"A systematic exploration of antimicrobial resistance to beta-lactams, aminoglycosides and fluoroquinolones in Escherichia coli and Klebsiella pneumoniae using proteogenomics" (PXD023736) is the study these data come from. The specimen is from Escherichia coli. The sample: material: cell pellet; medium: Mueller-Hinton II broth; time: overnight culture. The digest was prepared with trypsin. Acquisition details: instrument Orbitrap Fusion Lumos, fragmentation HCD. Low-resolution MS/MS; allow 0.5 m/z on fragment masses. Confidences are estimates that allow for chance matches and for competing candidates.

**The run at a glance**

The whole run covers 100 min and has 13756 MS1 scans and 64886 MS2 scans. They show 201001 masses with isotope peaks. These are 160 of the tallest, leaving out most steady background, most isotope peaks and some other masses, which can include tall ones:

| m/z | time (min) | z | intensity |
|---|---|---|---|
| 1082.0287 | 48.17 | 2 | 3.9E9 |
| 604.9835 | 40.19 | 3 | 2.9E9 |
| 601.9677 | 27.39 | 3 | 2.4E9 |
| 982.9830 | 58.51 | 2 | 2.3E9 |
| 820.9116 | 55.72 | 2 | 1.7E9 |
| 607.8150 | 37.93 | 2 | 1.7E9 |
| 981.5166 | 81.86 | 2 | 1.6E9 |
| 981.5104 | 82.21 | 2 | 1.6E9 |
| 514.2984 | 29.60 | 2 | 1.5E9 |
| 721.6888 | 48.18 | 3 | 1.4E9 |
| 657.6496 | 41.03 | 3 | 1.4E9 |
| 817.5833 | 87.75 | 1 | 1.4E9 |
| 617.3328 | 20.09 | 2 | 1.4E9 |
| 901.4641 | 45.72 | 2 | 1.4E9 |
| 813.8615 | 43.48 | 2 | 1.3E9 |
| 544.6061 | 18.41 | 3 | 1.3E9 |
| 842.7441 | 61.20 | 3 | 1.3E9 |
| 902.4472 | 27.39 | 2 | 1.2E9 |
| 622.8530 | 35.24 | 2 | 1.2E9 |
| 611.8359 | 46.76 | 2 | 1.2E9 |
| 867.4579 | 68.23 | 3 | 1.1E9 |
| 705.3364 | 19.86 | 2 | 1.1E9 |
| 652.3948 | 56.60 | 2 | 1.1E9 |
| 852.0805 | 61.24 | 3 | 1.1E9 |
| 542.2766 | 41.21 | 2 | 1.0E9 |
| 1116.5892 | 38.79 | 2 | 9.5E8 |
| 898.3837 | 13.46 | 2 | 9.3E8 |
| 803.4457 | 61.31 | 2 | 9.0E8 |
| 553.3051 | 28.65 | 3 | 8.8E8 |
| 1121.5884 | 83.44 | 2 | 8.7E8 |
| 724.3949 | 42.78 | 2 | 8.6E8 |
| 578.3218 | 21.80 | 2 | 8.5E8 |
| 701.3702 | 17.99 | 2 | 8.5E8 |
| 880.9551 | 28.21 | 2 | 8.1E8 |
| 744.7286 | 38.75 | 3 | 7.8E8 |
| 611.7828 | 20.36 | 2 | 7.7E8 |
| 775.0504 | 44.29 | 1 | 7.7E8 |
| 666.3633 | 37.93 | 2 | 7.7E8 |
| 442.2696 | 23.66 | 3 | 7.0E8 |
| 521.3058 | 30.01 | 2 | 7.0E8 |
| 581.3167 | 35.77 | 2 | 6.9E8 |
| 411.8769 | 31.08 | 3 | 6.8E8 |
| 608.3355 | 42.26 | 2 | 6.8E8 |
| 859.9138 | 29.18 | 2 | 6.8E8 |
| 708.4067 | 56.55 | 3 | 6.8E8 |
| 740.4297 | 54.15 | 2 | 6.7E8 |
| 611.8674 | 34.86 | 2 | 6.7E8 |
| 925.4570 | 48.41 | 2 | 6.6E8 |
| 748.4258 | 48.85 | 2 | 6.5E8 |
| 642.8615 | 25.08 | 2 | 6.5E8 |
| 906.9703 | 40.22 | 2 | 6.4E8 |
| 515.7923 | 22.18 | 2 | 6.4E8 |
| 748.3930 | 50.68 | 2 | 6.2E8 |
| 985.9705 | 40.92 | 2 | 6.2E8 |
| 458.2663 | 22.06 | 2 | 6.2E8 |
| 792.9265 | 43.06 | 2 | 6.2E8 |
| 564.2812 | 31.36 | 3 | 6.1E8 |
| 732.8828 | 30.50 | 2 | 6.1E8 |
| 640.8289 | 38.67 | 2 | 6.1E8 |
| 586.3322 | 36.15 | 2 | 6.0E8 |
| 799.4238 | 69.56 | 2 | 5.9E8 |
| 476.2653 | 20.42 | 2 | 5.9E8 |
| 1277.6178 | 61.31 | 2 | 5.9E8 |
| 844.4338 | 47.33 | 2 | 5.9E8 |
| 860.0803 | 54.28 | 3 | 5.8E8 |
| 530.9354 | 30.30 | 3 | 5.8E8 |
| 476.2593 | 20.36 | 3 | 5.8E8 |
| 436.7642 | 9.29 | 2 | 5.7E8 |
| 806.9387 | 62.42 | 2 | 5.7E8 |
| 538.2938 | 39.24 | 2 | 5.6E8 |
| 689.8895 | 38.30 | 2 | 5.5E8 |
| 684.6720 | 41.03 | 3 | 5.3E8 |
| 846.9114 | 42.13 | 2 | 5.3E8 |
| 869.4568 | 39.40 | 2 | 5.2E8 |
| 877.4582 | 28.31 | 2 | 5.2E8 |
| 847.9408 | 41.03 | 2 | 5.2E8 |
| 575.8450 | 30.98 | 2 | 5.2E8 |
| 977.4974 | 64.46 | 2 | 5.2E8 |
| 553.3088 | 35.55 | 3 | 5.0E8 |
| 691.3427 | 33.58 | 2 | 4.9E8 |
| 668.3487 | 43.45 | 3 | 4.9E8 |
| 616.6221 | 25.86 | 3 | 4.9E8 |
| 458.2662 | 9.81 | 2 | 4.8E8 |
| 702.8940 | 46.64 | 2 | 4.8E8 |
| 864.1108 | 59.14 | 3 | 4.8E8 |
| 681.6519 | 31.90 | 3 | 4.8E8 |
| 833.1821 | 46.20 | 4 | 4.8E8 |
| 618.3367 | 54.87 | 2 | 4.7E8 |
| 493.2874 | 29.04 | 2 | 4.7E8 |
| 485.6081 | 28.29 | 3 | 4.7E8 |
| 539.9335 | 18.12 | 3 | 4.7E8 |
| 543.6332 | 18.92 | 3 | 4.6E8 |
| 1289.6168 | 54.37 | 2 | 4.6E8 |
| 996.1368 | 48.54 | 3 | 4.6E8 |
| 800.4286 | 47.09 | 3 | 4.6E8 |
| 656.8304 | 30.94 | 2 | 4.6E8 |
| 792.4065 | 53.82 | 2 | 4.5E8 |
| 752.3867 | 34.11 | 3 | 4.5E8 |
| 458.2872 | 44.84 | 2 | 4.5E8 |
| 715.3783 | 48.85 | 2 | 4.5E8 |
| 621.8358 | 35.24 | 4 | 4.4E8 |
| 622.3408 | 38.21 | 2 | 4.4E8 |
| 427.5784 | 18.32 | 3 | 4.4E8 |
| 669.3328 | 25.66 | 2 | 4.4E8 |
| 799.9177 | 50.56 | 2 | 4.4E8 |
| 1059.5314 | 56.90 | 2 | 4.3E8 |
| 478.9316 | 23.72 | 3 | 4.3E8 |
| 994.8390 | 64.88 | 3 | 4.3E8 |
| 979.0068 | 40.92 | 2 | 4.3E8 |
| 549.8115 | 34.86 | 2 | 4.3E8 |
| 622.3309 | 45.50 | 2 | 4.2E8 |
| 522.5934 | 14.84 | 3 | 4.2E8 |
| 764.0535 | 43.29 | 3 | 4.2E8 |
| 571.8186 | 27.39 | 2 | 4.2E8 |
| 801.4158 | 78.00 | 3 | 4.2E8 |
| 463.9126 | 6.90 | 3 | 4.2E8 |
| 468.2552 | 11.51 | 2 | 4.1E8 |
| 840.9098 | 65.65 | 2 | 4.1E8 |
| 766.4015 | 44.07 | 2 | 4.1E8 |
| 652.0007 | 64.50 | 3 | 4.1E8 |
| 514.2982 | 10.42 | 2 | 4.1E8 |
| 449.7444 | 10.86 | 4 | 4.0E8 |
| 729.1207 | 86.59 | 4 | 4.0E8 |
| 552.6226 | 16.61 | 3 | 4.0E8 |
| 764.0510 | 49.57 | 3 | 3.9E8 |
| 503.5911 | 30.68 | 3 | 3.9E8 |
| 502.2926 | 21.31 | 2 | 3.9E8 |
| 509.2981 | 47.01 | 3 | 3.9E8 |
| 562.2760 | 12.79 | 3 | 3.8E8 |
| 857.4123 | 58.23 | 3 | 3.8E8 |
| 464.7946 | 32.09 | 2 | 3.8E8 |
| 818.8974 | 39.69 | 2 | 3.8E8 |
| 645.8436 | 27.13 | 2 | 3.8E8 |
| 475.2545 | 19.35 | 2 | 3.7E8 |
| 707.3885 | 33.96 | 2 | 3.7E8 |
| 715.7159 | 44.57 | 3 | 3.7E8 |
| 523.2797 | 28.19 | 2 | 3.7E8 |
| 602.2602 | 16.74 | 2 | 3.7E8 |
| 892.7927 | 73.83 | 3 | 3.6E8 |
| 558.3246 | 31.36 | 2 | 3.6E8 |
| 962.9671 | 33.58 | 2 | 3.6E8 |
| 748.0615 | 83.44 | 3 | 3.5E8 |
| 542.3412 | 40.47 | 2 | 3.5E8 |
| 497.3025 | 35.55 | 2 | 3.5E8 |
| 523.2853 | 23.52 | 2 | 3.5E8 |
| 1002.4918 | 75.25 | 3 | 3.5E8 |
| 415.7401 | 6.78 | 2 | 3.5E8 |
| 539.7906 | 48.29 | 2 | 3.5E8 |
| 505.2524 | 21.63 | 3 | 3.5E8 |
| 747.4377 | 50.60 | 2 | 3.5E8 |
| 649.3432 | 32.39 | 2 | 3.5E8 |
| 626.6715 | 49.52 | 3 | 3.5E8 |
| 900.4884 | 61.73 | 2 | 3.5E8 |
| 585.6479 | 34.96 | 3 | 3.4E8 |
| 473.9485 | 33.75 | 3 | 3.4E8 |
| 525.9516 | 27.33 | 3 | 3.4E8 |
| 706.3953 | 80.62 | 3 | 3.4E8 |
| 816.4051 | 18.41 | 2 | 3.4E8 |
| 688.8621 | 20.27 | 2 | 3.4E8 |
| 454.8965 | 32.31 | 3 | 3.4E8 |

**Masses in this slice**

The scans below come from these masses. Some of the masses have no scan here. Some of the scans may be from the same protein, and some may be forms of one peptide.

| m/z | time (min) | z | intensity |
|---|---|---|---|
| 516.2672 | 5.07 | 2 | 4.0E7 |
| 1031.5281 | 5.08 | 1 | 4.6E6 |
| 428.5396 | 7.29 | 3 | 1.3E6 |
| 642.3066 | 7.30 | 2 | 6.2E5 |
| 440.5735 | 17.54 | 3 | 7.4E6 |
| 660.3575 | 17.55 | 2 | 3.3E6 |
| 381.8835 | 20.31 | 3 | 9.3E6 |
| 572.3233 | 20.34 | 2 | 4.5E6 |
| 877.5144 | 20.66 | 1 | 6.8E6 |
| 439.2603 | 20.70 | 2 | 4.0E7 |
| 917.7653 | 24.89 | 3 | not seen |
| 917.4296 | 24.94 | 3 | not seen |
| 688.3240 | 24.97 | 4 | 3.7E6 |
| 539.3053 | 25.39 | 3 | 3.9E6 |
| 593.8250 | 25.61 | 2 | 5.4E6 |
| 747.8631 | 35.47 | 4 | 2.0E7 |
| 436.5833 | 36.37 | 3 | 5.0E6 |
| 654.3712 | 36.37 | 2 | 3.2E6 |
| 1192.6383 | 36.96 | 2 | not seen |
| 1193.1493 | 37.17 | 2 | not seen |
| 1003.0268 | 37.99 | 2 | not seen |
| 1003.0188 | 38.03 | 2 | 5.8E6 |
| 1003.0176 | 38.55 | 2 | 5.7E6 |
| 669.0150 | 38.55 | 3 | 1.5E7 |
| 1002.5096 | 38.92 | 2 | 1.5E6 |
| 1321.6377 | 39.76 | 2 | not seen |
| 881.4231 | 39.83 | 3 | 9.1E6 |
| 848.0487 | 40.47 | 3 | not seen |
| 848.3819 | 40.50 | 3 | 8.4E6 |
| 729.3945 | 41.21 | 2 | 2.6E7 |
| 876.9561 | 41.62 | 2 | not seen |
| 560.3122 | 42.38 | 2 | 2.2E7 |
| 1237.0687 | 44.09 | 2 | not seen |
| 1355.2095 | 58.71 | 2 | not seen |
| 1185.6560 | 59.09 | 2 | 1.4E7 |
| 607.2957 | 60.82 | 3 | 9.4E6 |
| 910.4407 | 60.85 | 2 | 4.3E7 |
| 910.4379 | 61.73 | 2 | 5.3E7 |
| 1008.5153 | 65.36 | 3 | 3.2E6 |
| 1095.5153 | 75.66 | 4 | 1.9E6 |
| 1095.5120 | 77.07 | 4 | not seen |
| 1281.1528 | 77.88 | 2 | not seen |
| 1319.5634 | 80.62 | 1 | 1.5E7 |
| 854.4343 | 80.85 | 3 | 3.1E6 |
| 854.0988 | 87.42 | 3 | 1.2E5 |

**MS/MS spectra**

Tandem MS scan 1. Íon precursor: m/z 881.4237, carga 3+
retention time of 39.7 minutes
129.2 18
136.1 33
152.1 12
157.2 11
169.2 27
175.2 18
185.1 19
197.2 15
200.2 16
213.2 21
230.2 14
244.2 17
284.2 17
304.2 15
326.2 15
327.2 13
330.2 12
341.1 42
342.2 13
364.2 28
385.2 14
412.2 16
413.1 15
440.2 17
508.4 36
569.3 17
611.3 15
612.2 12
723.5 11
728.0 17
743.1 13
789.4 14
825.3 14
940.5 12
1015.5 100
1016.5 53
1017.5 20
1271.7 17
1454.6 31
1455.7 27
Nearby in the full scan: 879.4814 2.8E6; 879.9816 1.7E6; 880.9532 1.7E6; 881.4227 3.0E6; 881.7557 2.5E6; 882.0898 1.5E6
Fragment assignments:
y1 +R 175.2
y2 +E 304.2
y6 789.4
y8 +PE 1015.5
y8++ 508.4
y12 1454.6
y12++ 728.0
y1-H2O 157.2
b3-H2O 330.2
immonium Y 136.1
y8 M+1 1016.5
y12 M+1 1455.7
Ranking:
* YSPVEGADANALPDQVPEEVKEER [tentative]
Protein: Ribosomal protein uS12 methylthiotransferase RimO (rimO, P0AEI5), if the peptide is right

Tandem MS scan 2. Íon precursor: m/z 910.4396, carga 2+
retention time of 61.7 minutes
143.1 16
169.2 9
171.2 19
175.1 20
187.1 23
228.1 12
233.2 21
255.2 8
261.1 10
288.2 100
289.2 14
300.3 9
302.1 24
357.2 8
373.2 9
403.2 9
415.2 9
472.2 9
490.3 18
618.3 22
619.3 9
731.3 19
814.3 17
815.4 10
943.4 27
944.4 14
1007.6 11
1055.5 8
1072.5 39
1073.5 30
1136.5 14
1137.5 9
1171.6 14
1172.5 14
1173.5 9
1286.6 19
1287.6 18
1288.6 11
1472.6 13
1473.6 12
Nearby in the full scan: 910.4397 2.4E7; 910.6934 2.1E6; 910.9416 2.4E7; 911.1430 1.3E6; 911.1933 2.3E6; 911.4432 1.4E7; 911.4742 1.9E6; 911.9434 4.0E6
Fragment assignments:
y1 +R 175.1
y2 +L 288.2
y3 +D 403.2
y4 +S 490.3
y5 +Q 618.3
y8 +EM[Oxidation]L 1007.6
y9 +E 1136.5
b2 +LG 171.2
y4-H2O 472.2
a2 143.1
y6 or y12-H2O++ 731.3
y5 M+1 619.3
y9 M+1 1137.5
Ranking:
* LGIGEDVEEM[Oxidation]LQSDLR [confident]
Protein: Bacterioferritin (Z4695, A0A9Q6Z9Z5)

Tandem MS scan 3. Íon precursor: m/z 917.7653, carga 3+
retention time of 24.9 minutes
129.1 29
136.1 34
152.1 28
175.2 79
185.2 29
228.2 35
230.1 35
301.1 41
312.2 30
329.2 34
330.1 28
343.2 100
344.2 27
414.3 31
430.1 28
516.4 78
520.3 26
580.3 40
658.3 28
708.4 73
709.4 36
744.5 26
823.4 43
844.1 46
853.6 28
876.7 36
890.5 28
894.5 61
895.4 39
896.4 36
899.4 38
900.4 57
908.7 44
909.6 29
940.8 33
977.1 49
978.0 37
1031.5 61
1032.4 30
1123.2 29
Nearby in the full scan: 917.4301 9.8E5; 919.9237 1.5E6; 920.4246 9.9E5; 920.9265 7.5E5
Fragment assignments:
y1 +R 175.2
y4 +YIE 580.3
y5 +K 708.4
y6 +D 823.4
y7 +A 894.5
y8 +H 1031.5
y8++ 516.4
y15++ 940.8
b2 +LN 228.2
b3 +D 343.2
b11++ 658.3
immonium Y 136.1
y5 M+1 709.4
y7 M+1 895.4
y8 M+1 1032.4
Ranking:
* LNDVEYHESIDEM[Oxidation]KHADKYIER at M+1 [fairly confident]
Protein: Bacterioferritin (Z4695, A0A9Q6Z9Z5)

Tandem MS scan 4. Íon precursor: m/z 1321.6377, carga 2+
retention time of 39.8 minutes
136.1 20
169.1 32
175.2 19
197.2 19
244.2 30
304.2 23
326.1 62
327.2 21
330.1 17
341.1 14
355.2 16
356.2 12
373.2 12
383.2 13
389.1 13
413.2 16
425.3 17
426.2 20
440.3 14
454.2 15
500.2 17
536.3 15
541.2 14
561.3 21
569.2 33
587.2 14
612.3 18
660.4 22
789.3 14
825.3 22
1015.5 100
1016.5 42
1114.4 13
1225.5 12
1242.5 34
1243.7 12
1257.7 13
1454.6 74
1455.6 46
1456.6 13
Fragment assignments:
y1 +R 175.2
y2 +E 304.2
y4 +KE 561.3
y5 +V 660.4
y6 +E 789.3
y8 +PE 1015.5
y9 +V 1114.4
y10 +Q 1242.5
y12 +PD 1454.6
b3-H2O 330.1
y10-NH3 or b23-H2O++ 1225.5
y8 M+1 1016.5
y10 M+1 1243.7
y12 M+1 1455.6
Ranking:
* YSPVEGADANALPDQVPEEVKEER [fairly confident]
Protein: Ribosomal protein uS12 methylthiotransferase RimO (rimO, P0AEI5)

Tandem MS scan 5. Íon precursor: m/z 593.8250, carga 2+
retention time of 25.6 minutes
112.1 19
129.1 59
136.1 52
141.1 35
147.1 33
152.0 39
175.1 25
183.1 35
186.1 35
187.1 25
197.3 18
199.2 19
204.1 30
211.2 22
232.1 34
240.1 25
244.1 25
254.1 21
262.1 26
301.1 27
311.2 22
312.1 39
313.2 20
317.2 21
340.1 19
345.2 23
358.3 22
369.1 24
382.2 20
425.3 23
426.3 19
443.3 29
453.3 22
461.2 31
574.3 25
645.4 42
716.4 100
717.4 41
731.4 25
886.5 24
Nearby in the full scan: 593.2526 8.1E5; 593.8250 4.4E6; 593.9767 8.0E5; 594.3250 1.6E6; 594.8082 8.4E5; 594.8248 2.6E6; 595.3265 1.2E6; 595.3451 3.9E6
Fragment assignments:
y1 +K 147.1
y4 +NTV 461.2
y5 +I 574.3
y6 +A 645.4
y7 +A 716.4
y9 +GI 886.5
b3 +GGA 186.1
b4 +D 301.1
b5 +G 358.3
y1-H2O 129.1
y4-H2O 443.3
b5-H2O 340.1
b6-H2O 453.3
y7 M+1 717.4
Ranking:
* GGADGIAAINTVK [confident]
Protein: NAD-dependent dihydropyrimidine dehydrogenase subunit PreA (preA, Q8X643)

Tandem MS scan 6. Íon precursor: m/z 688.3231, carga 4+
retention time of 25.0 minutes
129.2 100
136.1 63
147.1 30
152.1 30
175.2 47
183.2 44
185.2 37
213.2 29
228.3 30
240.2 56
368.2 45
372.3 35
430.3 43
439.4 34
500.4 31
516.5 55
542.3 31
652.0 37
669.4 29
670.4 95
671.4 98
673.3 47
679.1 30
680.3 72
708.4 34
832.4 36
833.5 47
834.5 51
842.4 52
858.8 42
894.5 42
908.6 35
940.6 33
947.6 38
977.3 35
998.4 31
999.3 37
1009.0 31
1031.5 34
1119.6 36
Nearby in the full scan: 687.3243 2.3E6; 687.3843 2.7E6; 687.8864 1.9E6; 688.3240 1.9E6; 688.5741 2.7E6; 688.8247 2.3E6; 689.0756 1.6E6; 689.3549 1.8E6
Fragment assignments:
y1 +R 175.2
y5 708.4
y7 +AD 894.5
y8 +H 1031.5
y8++ 516.5
y13++ 832.4
y15++ +ES 940.6
y16++ +H 1009.0
y16+++ 673.3
b2 +LN 228.3
immonium Y 136.1
Ranking:
* LNDVEYHESIDEM[Oxidation]KHADKYIER [fairly confident]
Protein: Bacterioferritin (Z4695, A0A9Q6Z9Z5)

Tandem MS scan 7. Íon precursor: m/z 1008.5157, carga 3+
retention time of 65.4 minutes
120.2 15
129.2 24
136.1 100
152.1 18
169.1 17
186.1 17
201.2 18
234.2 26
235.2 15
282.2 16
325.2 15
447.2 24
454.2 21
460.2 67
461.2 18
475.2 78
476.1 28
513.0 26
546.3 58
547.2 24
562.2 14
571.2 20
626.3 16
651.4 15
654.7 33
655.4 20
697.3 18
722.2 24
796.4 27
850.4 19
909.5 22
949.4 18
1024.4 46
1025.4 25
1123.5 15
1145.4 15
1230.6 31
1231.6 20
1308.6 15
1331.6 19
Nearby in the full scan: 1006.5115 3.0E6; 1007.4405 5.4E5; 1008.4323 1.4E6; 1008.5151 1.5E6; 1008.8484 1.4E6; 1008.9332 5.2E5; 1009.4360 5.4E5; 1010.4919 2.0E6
Fragment assignments: -
Ranking: unidentified

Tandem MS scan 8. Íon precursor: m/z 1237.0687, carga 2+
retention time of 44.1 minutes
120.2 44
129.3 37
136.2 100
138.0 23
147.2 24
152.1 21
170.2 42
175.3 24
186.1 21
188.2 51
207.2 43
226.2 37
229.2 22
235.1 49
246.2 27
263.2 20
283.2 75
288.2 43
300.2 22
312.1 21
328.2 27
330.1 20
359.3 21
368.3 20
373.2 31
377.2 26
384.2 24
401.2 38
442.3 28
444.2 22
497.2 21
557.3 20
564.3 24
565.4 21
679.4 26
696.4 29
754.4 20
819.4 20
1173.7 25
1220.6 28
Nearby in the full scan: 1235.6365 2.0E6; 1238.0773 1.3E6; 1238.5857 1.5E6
Fragment assignments:
y1 +K 147.2
y2 +V 246.2
y3 +I 359.3
b2 +SF 235.1
b4 +FD 497.2
y1-H2O 129.3
y2-NH3 229.2
b11-H2O 1220.6
a2 207.2
b7-NH3 or y14++ 819.4
immonium F 120.2
Ranking:
* SFFDNPQM[Oxidation]ALAKDNEQDM[Oxidation]IVK [fairly confident]
Protein: LPS-assembly lipoprotein LptE (lptE, P0ADC1)

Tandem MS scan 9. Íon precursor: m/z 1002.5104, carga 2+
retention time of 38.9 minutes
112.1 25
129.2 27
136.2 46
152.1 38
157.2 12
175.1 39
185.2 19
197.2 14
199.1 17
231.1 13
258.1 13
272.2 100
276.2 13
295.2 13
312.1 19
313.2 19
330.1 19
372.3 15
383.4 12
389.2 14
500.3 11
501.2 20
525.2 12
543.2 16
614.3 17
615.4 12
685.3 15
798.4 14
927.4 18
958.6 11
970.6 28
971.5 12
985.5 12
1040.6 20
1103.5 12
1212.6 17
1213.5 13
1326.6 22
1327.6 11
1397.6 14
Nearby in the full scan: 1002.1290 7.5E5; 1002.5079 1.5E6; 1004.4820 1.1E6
Fragment assignments:
y1 +R 175.1
b3 +KAL 313.2
b5 +TE 543.2
b6 +A 614.3
b13 1326.6
b3-H2O 295.2
b5-H2O 525.2
a10 985.5
b13 M+1 1327.6
Ranking:
* KALTEANGDIELAIENM[Oxidation]R [fairly confident]
Protein: Elongation factor Ts (tsf, P0A6P3)

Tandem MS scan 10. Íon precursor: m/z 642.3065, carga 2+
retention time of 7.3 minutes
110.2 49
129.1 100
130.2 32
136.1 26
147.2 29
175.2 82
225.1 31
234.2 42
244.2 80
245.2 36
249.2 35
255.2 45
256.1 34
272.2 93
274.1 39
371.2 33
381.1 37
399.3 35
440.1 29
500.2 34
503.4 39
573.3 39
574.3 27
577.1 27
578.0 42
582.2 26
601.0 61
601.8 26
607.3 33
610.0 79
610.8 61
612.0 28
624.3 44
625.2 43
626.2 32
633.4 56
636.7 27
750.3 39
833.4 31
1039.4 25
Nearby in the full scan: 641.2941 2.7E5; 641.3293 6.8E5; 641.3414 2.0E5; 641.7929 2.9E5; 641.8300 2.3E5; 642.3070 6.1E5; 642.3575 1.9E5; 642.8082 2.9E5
Fragment assignments:
y1 +K 147.2
y2 +S 234.2
y3 +H 371.2
y4 +E 500.2
y6 +HL 750.3
b3 +ASD 274.1
y1-H2O 129.1
y7-H2O++ 440.1
prec-H2O++ 633.4
immonium H 110.2
Ranking:
* ASDLM[Oxidation]HLEHSK [confident]
Protein: Uncharacterized HTH-type transcriptional regulator YciT (yciT, P76034)

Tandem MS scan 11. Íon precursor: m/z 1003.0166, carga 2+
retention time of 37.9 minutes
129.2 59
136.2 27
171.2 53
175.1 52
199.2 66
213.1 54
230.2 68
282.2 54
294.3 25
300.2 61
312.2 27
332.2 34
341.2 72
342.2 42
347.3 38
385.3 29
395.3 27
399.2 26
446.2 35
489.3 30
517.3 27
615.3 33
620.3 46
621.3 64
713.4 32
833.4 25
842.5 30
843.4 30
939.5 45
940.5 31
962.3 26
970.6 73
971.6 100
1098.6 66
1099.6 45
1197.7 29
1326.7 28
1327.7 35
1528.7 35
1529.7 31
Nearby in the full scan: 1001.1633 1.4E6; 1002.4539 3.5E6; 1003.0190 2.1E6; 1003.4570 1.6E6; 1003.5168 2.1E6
Fragment assignments:
y1 +R 175.1
y3 +AT 347.3
y4 +V 446.2
y5 +A 517.3
b2 +TP 199.2
b3 +T 300.2
b6 +ISD 615.3
b8 +EV 843.4
b9 +K 971.6
b3-H2O 282.2
b4-H2O 395.3
a2 171.2
a4 385.3
Ranking:
* TPTISDEVKQEM[Oxidation]LAVATR [confident]
Protein: Outer membrane lipoprotein Blc (blc, P0A902)

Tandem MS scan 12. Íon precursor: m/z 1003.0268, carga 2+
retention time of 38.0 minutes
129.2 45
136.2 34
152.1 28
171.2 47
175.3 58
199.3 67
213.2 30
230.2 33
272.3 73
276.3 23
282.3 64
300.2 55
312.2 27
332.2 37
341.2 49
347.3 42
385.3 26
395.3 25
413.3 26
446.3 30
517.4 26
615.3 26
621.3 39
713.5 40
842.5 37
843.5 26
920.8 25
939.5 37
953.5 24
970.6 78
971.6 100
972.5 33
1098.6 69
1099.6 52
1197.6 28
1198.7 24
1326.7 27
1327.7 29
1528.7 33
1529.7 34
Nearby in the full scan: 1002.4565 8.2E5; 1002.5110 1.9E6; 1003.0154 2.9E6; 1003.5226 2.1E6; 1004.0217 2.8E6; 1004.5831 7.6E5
Same precursor as scan 11 and at about the same time. The peaks in common include that scan's b3, b6, b8, b9, y1, y3, y4 and y5.
Fragment assignments:
y1 +R 175.3
y2 +T 276.3
y3 +A 347.3
y4 +V 446.3
y5 +A 517.4
b2 +TP 199.3
b3 +T 300.2
b4 +I 413.3
b6 +SD 615.3
b8 +EV 843.5
b9 +K 971.6
b3-H2O 282.3
b4-H2O 395.3
b9-H2O 953.5
a2 171.2
a3 272.3
a4 385.3
b9 M+1 972.5
Ranking:
* TPTISDEVKQEM[Oxidation]LAVATR [fairly confident]
Protein: Outer membrane lipoprotein Blc (blc, P0A902)

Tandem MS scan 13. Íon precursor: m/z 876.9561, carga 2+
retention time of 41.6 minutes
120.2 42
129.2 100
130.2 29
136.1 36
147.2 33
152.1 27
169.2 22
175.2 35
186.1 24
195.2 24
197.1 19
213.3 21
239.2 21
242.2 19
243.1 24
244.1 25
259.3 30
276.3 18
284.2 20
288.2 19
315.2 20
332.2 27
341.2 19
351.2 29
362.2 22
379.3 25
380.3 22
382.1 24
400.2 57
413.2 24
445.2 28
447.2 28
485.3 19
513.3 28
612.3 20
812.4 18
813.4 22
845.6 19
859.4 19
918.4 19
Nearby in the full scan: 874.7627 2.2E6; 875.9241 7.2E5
Fragment assignments:
y1 +K 147.2
y3 +GF 351.2
b3 +FDH 400.2
b4 +L 513.3
b5 +V 612.3
y1-H2O 129.2
y2-H2O 276.3
y4-NH3 447.2
b3-H2O 382.1
a4 485.3
Ranking:
* FDHLVKEDTGFIGFK [fairly confident]
Protein: NAD-dependent dihydropyrimidine dehydrogenase subunit PreA (preA, Q8X643)

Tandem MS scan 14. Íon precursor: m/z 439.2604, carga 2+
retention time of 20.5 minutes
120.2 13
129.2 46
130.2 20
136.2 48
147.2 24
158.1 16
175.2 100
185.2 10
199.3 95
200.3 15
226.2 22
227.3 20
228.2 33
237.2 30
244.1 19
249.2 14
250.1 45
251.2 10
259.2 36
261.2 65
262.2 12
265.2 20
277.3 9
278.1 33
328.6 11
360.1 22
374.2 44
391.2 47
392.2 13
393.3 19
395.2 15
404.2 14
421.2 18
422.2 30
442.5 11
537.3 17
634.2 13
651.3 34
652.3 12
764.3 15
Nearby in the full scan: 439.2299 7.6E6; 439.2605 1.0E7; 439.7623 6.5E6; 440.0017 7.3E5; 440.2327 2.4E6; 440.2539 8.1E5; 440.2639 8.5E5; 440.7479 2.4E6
Fragment assignments:
y1 +K 147.2
y2 +N 261.2
y3 +L 374.2
y4 +Y 537.3
y5 +N 651.3
y6 +I 764.3
y2-NH3 244.1
a2 199.3
immonium Y 136.2
y5 M+1 652.3
Ranking:
* IINYLNK [confident]
Protein: Bacterioferritin (Z4695, A0A9Q6Z9Z5)

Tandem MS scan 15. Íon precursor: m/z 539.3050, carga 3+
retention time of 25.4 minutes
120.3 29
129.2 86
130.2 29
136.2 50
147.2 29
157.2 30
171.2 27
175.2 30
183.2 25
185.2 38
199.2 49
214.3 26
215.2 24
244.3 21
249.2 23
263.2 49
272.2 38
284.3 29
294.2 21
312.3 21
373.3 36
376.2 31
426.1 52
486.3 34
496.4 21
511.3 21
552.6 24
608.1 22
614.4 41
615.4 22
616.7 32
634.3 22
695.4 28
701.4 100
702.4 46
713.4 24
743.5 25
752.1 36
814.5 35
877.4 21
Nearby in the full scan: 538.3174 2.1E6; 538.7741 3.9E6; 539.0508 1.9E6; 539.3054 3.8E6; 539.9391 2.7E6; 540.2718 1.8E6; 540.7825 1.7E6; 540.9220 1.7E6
Fragment assignments:
y1 +K 147.2
y5 634.3
y7 +DK 877.4
y9++ +LL 552.6
y10++ +E 616.7
y12++ +GV 695.4
y13++ +N 752.1
y1-H2O 129.2
Ranking:
* LNGVELLDKETTRK [confident]
Protein: LPS-assembly lipoprotein LptE (lptE, P0ADC1)

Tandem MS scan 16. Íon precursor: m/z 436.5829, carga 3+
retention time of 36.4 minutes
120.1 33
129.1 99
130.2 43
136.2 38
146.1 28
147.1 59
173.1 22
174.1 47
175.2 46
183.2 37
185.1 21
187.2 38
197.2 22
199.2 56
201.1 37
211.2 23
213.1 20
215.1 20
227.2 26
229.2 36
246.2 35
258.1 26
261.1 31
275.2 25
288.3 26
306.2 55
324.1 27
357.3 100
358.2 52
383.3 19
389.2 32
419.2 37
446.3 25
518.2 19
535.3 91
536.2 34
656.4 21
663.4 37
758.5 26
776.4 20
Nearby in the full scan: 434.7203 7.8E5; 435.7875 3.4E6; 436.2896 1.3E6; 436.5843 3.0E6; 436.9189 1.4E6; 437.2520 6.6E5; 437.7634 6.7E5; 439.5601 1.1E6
Fragment assignments:
y1 +K 147.1
y2 +Q 275.2
y4 +PY 535.3
y5 +K 663.4
y6 +I 776.4
y6++ 389.2
b2 +IL 227.2
y1-H2O 129.1
y2-NH3 258.1
y4-NH3 518.2
b3-H2O 324.1
a2 199.2
immonium Y 136.2
y4 M+1 536.2
Ranking:
* ILDW[Trp->Kynurenin]IKPYQK [fairly confident]
Protein: Acetyl-coenzyme A synthetase (acs, Q8X5T5)

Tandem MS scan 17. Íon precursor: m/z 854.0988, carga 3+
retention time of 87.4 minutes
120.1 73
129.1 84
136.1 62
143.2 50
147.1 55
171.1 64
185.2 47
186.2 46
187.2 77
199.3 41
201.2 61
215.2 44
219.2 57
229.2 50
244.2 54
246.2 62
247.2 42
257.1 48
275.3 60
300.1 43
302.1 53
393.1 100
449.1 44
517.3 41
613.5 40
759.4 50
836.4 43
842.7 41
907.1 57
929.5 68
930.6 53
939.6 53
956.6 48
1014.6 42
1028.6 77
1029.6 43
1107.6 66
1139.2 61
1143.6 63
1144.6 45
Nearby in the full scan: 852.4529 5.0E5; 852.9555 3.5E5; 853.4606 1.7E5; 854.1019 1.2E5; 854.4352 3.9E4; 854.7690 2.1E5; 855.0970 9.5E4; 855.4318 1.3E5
Fragment assignments:
y1 +K 147.1
y3 +GA 275.3
y5 +LE 517.3
y7 +LE 759.4
y9 +LR 1028.6
y20++ 1139.2
b2 +LG 171.1
y1-H2O 129.1
y3-H2O 257.1
a2 143.2
y10 or b20++ 1143.6
y9 M+1 1029.6
Ranking:
* LGIGEDVEEM[Oxidation]LQSDLRLELEGAK [fairly confident]
Protein: Bacterioferritin (Z4695, A0A9Q6Z9Z5)

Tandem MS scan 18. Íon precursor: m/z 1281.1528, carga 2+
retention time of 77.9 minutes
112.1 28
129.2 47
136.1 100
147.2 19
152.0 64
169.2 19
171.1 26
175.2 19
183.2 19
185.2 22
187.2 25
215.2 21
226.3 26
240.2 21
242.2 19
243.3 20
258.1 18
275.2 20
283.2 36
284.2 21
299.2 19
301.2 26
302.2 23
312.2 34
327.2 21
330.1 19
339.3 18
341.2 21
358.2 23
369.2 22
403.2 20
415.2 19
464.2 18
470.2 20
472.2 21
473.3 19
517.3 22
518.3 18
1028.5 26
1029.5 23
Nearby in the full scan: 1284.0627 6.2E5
Fragment assignments:
y1 +K 147.2
y3 +GA 275.2
y5 +LE 517.3
y9 1028.5
b2 +LG 171.1
b4 +IG 341.2
b5 +E 470.2
y1-H2O 129.2
y3-NH3 258.1
Ranking:
* LGIGEDVEEM[Oxidation]LQSDLRLELEGAK at M+1 [fairly confident]
Protein: Bacterioferritin (Z4695, A0A9Q6Z9Z5)

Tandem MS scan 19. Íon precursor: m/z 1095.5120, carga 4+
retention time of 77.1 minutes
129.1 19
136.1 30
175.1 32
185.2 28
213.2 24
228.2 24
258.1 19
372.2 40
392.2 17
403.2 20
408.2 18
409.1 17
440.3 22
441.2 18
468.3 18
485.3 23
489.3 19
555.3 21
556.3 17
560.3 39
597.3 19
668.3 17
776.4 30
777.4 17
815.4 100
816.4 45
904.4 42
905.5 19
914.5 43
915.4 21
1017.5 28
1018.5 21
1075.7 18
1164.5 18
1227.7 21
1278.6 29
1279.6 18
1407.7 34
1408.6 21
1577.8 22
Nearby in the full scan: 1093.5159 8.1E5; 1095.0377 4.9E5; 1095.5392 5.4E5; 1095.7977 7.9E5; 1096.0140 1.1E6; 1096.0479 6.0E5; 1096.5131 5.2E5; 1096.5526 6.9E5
Fragment assignments:
y1 +R 175.1
y3 +LD 403.2
y7 815.4
y7++ 408.2
y8 +V 914.5
b2 +IV 213.2
a2 185.2
a9 904.4
immonium Y 136.1
y7 M+1 816.4
y8 M+1 915.4
Ranking:
* IVEDM[Oxidation]ASGLSHYLADQGFDSLQEM[Oxidation]VGLANNNIVPAEDLDR [tentative]
Protein: NAD-dependent dihydropyrimidine dehydrogenase subunit PreA (preA, Q8X643), if the peptide is right

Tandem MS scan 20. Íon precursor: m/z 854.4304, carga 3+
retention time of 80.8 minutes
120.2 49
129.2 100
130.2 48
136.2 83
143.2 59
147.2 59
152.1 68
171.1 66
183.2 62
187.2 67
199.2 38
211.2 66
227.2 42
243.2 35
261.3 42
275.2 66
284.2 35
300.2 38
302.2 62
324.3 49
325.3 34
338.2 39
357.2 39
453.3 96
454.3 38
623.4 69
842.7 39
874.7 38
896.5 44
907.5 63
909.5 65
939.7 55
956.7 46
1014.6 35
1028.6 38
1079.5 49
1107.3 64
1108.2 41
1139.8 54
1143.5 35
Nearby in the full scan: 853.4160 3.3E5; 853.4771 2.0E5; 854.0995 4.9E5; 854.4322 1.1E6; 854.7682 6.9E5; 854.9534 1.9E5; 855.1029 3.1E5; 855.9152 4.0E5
Fragment assignments:
y1 +K 147.2
y3 +GA 275.2
y9 1028.6
y15++ 874.7
b2 +LG 171.1
b3 +I 284.2
y1-H2O 129.2
a2 143.2
y10 or b20++ 1143.5
Ranking:
* LGIGEDVEEM[Oxidation]LQSDLRLELEGAK at M+1 [tentative]
* LGIGEDVEEM[Oxidation]LQ[Deamidated]SDLRLELEGAK [tentative]
Either deamidation, or the instrument picked a heavier isotope.
Protein: Bacterioferritin (Z4695, A0A9Q6Z9Z5)

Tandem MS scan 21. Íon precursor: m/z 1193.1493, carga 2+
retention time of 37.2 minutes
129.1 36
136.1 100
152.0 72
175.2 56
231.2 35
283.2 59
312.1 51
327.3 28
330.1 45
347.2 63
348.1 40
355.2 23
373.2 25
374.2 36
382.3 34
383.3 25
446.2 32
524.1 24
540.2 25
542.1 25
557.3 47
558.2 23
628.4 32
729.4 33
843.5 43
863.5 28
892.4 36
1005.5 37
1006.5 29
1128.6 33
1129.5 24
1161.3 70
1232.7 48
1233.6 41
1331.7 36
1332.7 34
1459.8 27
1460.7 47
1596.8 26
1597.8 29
Fragment assignments:
y1 +R 175.2
y5 557.3
y6 +A 628.4
y7 +T 729.4
y8 +Y 892.4
y9 +L 1005.5
y11 +NI 1232.7
y12 +V 1331.7
y13 +Q 1459.8
y14 +H 1596.8
b3 +M[Oxidation]AQ 347.2
b4 +V 446.2
y5-NH3 540.2
b3-NH3 330.1
immonium Y 136.1
y5 M+1 558.2
y9 M+1 1006.5
y11 M+1 1233.6
y12 M+1 1332.7
y14 M+1 1597.8
Ranking:
* M[Oxidation]AQVVDKHQVNILYTAPTAIR at M+1 [fairly confident]
Protein: Acetyl-coenzyme A synthetase (acs, Q8X5T5)

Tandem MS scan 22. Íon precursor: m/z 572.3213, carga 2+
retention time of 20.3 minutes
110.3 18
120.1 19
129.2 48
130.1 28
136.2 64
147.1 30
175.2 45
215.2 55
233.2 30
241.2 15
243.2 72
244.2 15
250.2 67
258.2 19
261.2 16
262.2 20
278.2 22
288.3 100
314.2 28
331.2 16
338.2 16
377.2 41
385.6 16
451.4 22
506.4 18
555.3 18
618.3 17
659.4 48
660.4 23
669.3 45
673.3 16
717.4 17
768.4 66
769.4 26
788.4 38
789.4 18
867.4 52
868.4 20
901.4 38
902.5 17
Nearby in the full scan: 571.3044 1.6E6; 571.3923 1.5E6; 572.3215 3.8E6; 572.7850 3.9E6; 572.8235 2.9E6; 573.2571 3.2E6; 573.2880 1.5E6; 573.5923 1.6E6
Fragment assignments:
y1 +R 175.2
y2 +L 288.3
y6 659.4
y7 +E 788.4
y8 +L 901.4
y8++ 451.4
b2 +LE 243.2
b3-H2O 338.2
a2 215.2
y6 M+1 660.4
y7 M+1 789.4
y8 M+1 902.5
Ranking:
* LELEGAKDLR [confident]
Protein: Bacterioferritin (Z4695, A0A9Q6Z9Z5)

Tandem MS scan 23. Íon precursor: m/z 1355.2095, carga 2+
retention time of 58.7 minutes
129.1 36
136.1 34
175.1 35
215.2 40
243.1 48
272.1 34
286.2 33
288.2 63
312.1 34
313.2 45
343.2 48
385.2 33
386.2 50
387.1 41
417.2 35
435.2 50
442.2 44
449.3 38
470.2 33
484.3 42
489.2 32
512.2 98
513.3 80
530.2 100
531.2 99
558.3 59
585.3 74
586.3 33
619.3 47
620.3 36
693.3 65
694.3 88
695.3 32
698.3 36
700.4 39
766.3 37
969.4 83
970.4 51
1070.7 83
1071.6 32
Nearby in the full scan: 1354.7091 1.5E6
Fragment assignments:
y5 558.3
y10 1070.7
b4 435.2
y1-H2O 129.1
b3-H2O 288.2
b4-H2O 417.2
y10 M+1 1071.6
Ranking:
* FTGEVSLTGQPFVM[Oxidation]EPSKTVGQLLK [tentative]
Protein: Elongation factor Ts (tsf, P0A6P3), if the peptide is right

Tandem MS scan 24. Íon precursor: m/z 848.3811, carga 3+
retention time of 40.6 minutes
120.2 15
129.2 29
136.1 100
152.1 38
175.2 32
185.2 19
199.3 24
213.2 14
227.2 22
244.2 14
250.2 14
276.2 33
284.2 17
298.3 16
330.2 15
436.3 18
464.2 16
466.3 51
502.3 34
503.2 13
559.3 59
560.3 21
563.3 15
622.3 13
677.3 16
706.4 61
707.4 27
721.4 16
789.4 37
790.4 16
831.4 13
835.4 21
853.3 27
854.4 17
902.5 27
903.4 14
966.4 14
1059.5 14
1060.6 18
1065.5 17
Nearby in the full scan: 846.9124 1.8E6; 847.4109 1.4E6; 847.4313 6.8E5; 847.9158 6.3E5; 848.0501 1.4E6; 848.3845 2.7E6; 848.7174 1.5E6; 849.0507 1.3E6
Fragment assignments:
y1 +R 175.2
y2 +T 276.2
y4 +PE 502.3
y5 +G 559.3
y6 +F 706.4
y7 +M[Oxidation] 853.3
y8 +L 966.4
b5 464.2
b7 +SA 622.3
b8 +V 721.4
b9 +N 835.4
y15-H2O++ 902.5
b20-H2O++ 1060.6
immonium F 120.2
immonium Y 136.1
y4 M+1 503.2
y5 M+1 560.3
Ranking:
* GTPAHSAVNYQDGDYLM[Oxidation]FGPETR at M+1 [fairly confident]
Protein: tRNA (cytidine(34)-2'-O)-methyltransferase (yibK, A0A9Q7EBJ9)

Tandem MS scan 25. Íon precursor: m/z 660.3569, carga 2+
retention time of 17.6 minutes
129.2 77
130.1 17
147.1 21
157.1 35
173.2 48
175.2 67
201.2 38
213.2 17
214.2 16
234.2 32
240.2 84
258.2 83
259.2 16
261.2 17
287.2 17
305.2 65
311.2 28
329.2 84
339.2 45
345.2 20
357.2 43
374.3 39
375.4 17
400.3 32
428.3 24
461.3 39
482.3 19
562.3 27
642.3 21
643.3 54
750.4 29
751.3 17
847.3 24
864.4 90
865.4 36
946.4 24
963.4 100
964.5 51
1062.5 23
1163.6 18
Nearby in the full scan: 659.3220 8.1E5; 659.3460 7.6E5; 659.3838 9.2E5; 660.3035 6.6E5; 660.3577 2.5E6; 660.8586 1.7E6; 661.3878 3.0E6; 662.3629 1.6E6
Fragment assignments:
y1 +R 175.2
y3 +AK 374.3
y6 +NFD 750.4
y7 +N 864.4
y8 +V 963.4
y8++ 482.3
y9 +V 1062.5
y10 +T 1163.6
b2 +GV 157.1
b3 +T 258.2
b4 +V 357.2
b9 946.4
y7-NH3 847.3
b3-H2O 240.2
b4-H2O 339.2
a2 129.2
a4 329.2
a5 428.3
y6 M+1 751.3
y7 M+1 865.4
y8 M+1 964.5
Ranking:
* GVTVVNNFDAKR [confident]
Protein: Outer membrane lipoprotein Blc (blc, P0A902)

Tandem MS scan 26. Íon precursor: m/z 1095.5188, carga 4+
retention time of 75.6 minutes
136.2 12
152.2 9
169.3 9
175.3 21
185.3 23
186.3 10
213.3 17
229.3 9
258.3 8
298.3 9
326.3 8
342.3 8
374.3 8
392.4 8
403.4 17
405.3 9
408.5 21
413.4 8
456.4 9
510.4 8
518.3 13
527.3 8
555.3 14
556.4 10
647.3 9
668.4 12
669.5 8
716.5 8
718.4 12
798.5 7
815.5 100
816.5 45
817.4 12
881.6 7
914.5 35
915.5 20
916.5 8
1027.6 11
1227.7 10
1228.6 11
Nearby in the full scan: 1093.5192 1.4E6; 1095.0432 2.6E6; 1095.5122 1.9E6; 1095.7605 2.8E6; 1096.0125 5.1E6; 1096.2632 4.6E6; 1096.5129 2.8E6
Fragment assignments:
y1 +R 175.3
y3 +LD 403.4
y4 +D 518.3
y5 +E 647.3
y6 +A 718.4
y7 +P 815.5
y7++ 408.5
y8 +V 914.5
y9 +I 1027.6
b2 +IV 213.3
b3 +E 342.3
b4++ +D 229.3
b10++ 510.4
y7-NH3 798.5
a2 185.3
immonium Y 136.2
y7 M+1 816.5
y8 M+1 915.5
Ranking:
* IVEDM[Oxidation]ASGLSHYLADQGFDSLQEM[Oxidation]VGLANNNIVPAEDLDR [fairly confident]
Protein: NAD-dependent dihydropyrimidine dehydrogenase subunit PreA (preA, Q8X643)

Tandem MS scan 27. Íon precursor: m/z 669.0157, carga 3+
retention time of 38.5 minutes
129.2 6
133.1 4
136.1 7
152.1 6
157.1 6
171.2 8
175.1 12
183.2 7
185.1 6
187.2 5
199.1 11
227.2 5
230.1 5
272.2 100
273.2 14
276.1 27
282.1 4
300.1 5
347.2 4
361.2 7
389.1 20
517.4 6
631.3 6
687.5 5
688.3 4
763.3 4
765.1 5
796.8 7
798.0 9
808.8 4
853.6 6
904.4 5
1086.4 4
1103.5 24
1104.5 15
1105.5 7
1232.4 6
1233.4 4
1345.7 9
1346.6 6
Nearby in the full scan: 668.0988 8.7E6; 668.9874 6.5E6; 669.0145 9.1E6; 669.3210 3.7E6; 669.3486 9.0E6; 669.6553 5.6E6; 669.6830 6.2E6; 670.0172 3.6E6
Same neutral mass as scan 11, at another charge. Shared peaks include that scan's b2, b3, y1, y3 and y5.
Fragment assignments:
y1 +R 175.1
y2 +T 276.1
y3 +A 347.2
y5 +AV 517.4
y7++ +M[Oxidation]L 389.1
y11++ 631.3
y14++ +SDE 796.8
y15++ +I 853.6
b2 +TP 199.1
b3 +T 300.1
y1-H2O 157.1
b3-H2O 282.1
a2 171.2
a3 272.2
Ranking:
* TPTISDEVKQEM[Oxidation]LAVATR [confident]
Protein: Outer membrane lipoprotein Blc (blc, P0A902)

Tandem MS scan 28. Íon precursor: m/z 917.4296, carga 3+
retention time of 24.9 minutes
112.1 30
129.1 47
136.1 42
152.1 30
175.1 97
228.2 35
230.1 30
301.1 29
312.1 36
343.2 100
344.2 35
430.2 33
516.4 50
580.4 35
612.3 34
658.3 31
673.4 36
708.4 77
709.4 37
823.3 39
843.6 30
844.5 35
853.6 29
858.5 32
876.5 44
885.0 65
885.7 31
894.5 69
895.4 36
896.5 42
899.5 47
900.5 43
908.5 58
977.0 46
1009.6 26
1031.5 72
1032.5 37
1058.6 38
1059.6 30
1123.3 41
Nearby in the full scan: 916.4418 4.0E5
Same neutral mass as scan 6, at another charge and at about the same time. The peaks in common include scan 6's b2, y1, y5, y7, y8, y8++ and y16+++.
Fragment assignments:
y1 +R 175.1
y4 +YIE 580.4
y5 +K 708.4
y6 +D 823.3
y7 +A 894.5
y8 +H 1031.5
y8++ 516.4
y16+++ 673.4
b2 +LN 228.2
b3 +D 343.2
b11++ 658.3
immonium Y 136.1
y5 M+1 709.4
y7 M+1 895.4
y8 M+1 1032.5
Ranking:
* LNDVEYHESIDEM[Oxidation]KHADKYIER [fairly confident]
Protein: Bacterioferritin (Z4695, A0A9Q6Z9Z5)

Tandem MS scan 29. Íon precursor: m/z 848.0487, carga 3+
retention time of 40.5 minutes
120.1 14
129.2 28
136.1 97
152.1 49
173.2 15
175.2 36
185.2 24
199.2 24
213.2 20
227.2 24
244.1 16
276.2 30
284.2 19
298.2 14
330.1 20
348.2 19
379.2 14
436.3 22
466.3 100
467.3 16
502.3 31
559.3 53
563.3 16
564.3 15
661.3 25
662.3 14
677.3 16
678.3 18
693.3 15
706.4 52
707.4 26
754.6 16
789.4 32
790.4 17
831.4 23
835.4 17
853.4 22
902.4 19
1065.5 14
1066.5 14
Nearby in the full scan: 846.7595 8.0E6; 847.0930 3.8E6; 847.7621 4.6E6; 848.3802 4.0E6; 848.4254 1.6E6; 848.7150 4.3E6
Fragment assignments:
y1 +R 175.2
y2 +T 276.2
y4 +PE 502.3
y5 +G 559.3
y6 +F 706.4
y7 +M[Oxidation] 853.4
b9 835.4
y15-H2O++ 902.4
a5 436.3
immonium F 120.1
immonium Y 136.1
Ranking:
* GTPAHSAVNYQDGDYLM[Oxidation]FGPETR [fairly confident]
Protein: tRNA (cytidine(34)-2'-O)-methyltransferase (yibK, A0A9Q7EBJ9)

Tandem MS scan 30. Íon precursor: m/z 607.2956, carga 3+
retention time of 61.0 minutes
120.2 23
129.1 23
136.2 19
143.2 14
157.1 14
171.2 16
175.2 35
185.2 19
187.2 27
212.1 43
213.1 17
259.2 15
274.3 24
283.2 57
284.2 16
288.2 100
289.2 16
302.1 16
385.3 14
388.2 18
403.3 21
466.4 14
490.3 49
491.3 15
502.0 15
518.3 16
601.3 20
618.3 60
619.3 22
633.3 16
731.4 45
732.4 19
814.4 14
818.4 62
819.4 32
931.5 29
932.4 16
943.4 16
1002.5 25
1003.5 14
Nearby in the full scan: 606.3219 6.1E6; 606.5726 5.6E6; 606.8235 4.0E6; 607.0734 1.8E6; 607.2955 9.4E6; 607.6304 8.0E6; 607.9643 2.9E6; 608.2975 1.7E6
Same neutral mass as scan 2, in a different charge state. Recurring here: scan 2's b2, y1, y2, y3, y4 and y5.
Fragment assignments:
y1 +R 175.2
y2 +L 288.2
y3 +D 403.3
y4 +S 490.3
y5 +Q 618.3
y6 +L 731.4
b2 +LG 171.2
y1-H2O 157.1
y3-H2O 385.3
b15-H2O++ 814.4
a2 143.2
y4 M+1 491.3
y5 M+1 619.3
y6 M+1 732.4
Ranking:
* LGIGEDVEEM[Oxidation]LQSDLR [confident]
Protein: Bacterioferritin (Z4695, A0A9Q6Z9Z5)

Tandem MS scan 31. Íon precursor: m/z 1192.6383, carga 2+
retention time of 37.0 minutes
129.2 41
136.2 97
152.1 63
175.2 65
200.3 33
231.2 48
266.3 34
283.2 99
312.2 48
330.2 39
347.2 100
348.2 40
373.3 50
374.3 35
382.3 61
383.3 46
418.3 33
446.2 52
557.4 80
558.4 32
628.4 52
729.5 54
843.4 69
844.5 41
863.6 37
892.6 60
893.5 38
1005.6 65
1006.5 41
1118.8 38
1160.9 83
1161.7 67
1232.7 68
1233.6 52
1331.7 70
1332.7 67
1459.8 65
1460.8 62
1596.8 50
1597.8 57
Fragment assignments:
y1 +R 175.2
y5 557.4
y6 +A 628.4
y7 +T 729.5
y8 +Y 892.6
y9 +L 1005.6
y10 +I 1118.8
y11 +N 1232.7
y12 +V 1331.7
y13 +Q 1459.8
y14 +H 1596.8
b3 +M[Oxidation]AQ 347.2
b4 +V 446.2
b3-NH3 330.2
a4 418.3
immonium Y 136.2
y5 M+1 558.4
y8 M+1 893.5
y9 M+1 1006.5
y11 M+1 1233.6
y12 M+1 1332.7
y13 M+1 1460.8
y14 M+1 1597.8
Ranking:
* M[Oxidation]AQVVDKHQVNILYTAPTAIR [confident]
Protein: Acetyl-coenzyme A synthetase (acs, Q8X5T5)

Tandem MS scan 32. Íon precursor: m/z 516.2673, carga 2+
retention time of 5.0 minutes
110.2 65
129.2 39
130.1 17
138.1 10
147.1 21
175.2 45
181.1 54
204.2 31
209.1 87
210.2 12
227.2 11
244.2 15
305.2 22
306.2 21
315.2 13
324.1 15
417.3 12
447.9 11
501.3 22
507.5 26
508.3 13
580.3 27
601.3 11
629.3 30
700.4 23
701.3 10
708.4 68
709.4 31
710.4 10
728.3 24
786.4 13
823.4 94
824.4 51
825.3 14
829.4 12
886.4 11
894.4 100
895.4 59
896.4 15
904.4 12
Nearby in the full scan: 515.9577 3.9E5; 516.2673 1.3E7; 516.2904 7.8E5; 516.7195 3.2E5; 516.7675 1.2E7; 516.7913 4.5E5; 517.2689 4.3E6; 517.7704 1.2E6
Compared with scan 6, the neutral mass is about 1718.74 Da lighter. The peaks in common include that scan's y1, y5 and y7.
Fragment assignments:
y1 +R 175.2
y3 +IE 417.3
y4 +Y 580.3
y5 +K 708.4
y6 +D 823.4
y7 +A 894.4
y7++ 447.9
b2 +HA 209.1
b3 +D 324.1
b6 +KYI 728.3
a2 181.1
a6 700.4
a7 829.4
prec-H2O++ 507.5
y5 M+1 709.4
y6 M+1 824.4
y7 M+1 895.4
Ranking:
* HADKYIER [confident]
Protein: Bacterioferritin (Z4695, A0A9Q6Z9Z5)

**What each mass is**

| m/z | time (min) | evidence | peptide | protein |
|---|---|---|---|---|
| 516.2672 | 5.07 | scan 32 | HADKYIER | Bacterioferritin (A0A9Q6Z9Z5) |
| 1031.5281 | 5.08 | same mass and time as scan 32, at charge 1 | HADKYIER | Bacterioferritin (A0A9Q6Z9Z5) |
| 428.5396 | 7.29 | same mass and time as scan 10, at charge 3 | ASDLM[Oxidation]HLEHSK | yciT |
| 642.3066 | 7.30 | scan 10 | ASDLM[Oxidation]HLEHSK | yciT |
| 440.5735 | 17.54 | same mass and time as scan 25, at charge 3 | GVTVVNNFDAKR | blc |
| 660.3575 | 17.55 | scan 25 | GVTVVNNFDAKR | blc |
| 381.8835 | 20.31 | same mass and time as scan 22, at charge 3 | LELEGAKDLR | Bacterioferritin (A0A9Q6Z9Z5) |
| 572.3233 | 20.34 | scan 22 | LELEGAKDLR | Bacterioferritin (A0A9Q6Z9Z5) |
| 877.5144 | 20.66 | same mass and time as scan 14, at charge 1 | IINYLNK | Bacterioferritin (A0A9Q6Z9Z5) |
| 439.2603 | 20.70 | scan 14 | IINYLNK | Bacterioferritin (A0A9Q6Z9Z5) |
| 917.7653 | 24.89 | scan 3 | LNDVEYHESIDEM[Oxidation]KHADKYIER at M+1 | Bacterioferritin (A0A9Q6Z9Z5) |
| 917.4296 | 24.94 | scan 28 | LNDVEYHESIDEM[Oxidation]KHADKYIER | Bacterioferritin (A0A9Q6Z9Z5) |
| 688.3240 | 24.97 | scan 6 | LNDVEYHESIDEM[Oxidation]KHADKYIER | Bacterioferritin (A0A9Q6Z9Z5) |
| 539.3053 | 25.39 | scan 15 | LNGVELLDKETTRK | lptE |
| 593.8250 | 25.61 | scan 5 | GGADGIAAINTVK | preA |
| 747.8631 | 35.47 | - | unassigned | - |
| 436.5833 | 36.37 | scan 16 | ILDW[Trp->Kynurenin]IKPYQK | acs |
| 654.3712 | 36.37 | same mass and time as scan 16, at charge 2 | ILDW[Trp->Kynurenin]IKPYQK | acs |
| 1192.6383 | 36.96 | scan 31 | M[Oxidation]AQVVDKHQVNILYTAPTAIR | acs |
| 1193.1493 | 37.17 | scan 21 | M[Oxidation]AQVVDKHQVNILYTAPTAIR at M+1 | acs |
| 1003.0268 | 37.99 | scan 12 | TPTISDEVKQEM[Oxidation]LAVATR | blc |
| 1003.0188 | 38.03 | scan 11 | TPTISDEVKQEM[Oxidation]LAVATR | blc |
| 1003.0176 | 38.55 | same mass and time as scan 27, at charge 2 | TPTISDEVKQEM[Oxidation]LAVATR | blc |
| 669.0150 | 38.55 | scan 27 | TPTISDEVKQEM[Oxidation]LAVATR | blc |
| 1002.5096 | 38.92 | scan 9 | KALTEANGDIELAIENM[Oxidation]R | tsf |
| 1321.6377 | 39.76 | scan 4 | YSPVEGADANALPDQVPEEVKEER | rimO |
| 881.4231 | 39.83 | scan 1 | YSPVEGADANALPDQVPEEVKEER (uncertain) | rimO, if the peptide is right |
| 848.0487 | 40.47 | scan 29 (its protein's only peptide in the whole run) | GTPAHSAVNYQDGDYLM[Oxidation]FGPETR | yibK (rests on one peptide) |
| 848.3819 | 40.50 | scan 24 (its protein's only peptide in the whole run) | GTPAHSAVNYQDGDYLM[Oxidation]FGPETR at M+1 | yibK (rests on one peptide) |
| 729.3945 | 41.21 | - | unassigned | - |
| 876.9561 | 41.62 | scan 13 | FDHLVKEDTGFIGFK | preA |
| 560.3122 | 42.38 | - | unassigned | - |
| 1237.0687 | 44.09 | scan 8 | SFFDNPQM[Oxidation]ALAKDNEQDM[Oxidation]IVK | lptE |
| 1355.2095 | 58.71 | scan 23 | FTGEVSLTGQPFVM[Oxidation]EPSKTVGQLLK (uncertain) | tsf, if the peptide is right |
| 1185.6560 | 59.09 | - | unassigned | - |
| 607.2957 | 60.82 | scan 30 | LGIGEDVEEM[Oxidation]LQSDLR | Bacterioferritin (A0A9Q6Z9Z5) |
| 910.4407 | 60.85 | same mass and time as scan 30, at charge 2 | LGIGEDVEEM[Oxidation]LQSDLR | Bacterioferritin (A0A9Q6Z9Z5) |
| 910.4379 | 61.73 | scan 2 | LGIGEDVEEM[Oxidation]LQSDLR | Bacterioferritin (A0A9Q6Z9Z5) |
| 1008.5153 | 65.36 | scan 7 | unassigned | - |
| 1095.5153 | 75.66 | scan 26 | IVEDM[Oxidation]ASGLSHYLADQGFDSLQEM[Oxidation]VGLANNNIVPAEDLDR | preA |
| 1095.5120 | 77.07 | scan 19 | IVEDM[Oxidation]ASGLSHYLADQGFDSLQEM[Oxidation]VGLANNNIVPAEDLDR (uncertain) | preA, if the peptide is right |
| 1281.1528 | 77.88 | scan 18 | LGIGEDVEEM[Oxidation]LQSDLRLELEGAK at M+1 | Bacterioferritin (A0A9Q6Z9Z5) |
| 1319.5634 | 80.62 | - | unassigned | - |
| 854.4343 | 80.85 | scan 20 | LGIGEDVEEM[Oxidation]LQSDLRLELEGAK at M+1 (uncertain) | Bacterioferritin (A0A9Q6Z9Z5) |
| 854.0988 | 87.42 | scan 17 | LGIGEDVEEM[Oxidation]LQSDLRLELEGAK | Bacterioferritin (A0A9Q6Z9Z5) |

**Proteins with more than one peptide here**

- Scans 2, 3, 6, 14, 17, 18, 20, 22, 28, 30 and 32: 6 peptides of Bacterioferritin (Z4695, A0A9Q6Z9Z5). These scans cover residues 7-13, 40-61 and 77-102 of its 158 residues.
- Scans 5, 13 and 26: 3 peptides of NAD-dependent dihydropyrimidine dehydrogenase subunit PreA (preA, Q8X643). These scans cover residues 61-75, 192-204 and 292-331 of its 411 residues. Scan 19 may belong here too.
- Scans 8 and 15: 2 peptides of LPS-assembly lipoprotein LptE (lptE, P0ADC1). These scans cover residues 57-70 and 125-145 of its 193 residues.
- Scans 11, 12, 25 and 27: 2 peptides of Outer membrane lipoprotein Blc (blc, P0A902). These scans cover residues 27-38 and 144-161 of its 177 residues.
- Scans 16, 21 and 31: 2 peptides of Acetyl-coenzyme A synthetase (acs, Q8X5T5). These scans cover residues 45-54 and 342-362 of its 652 residues.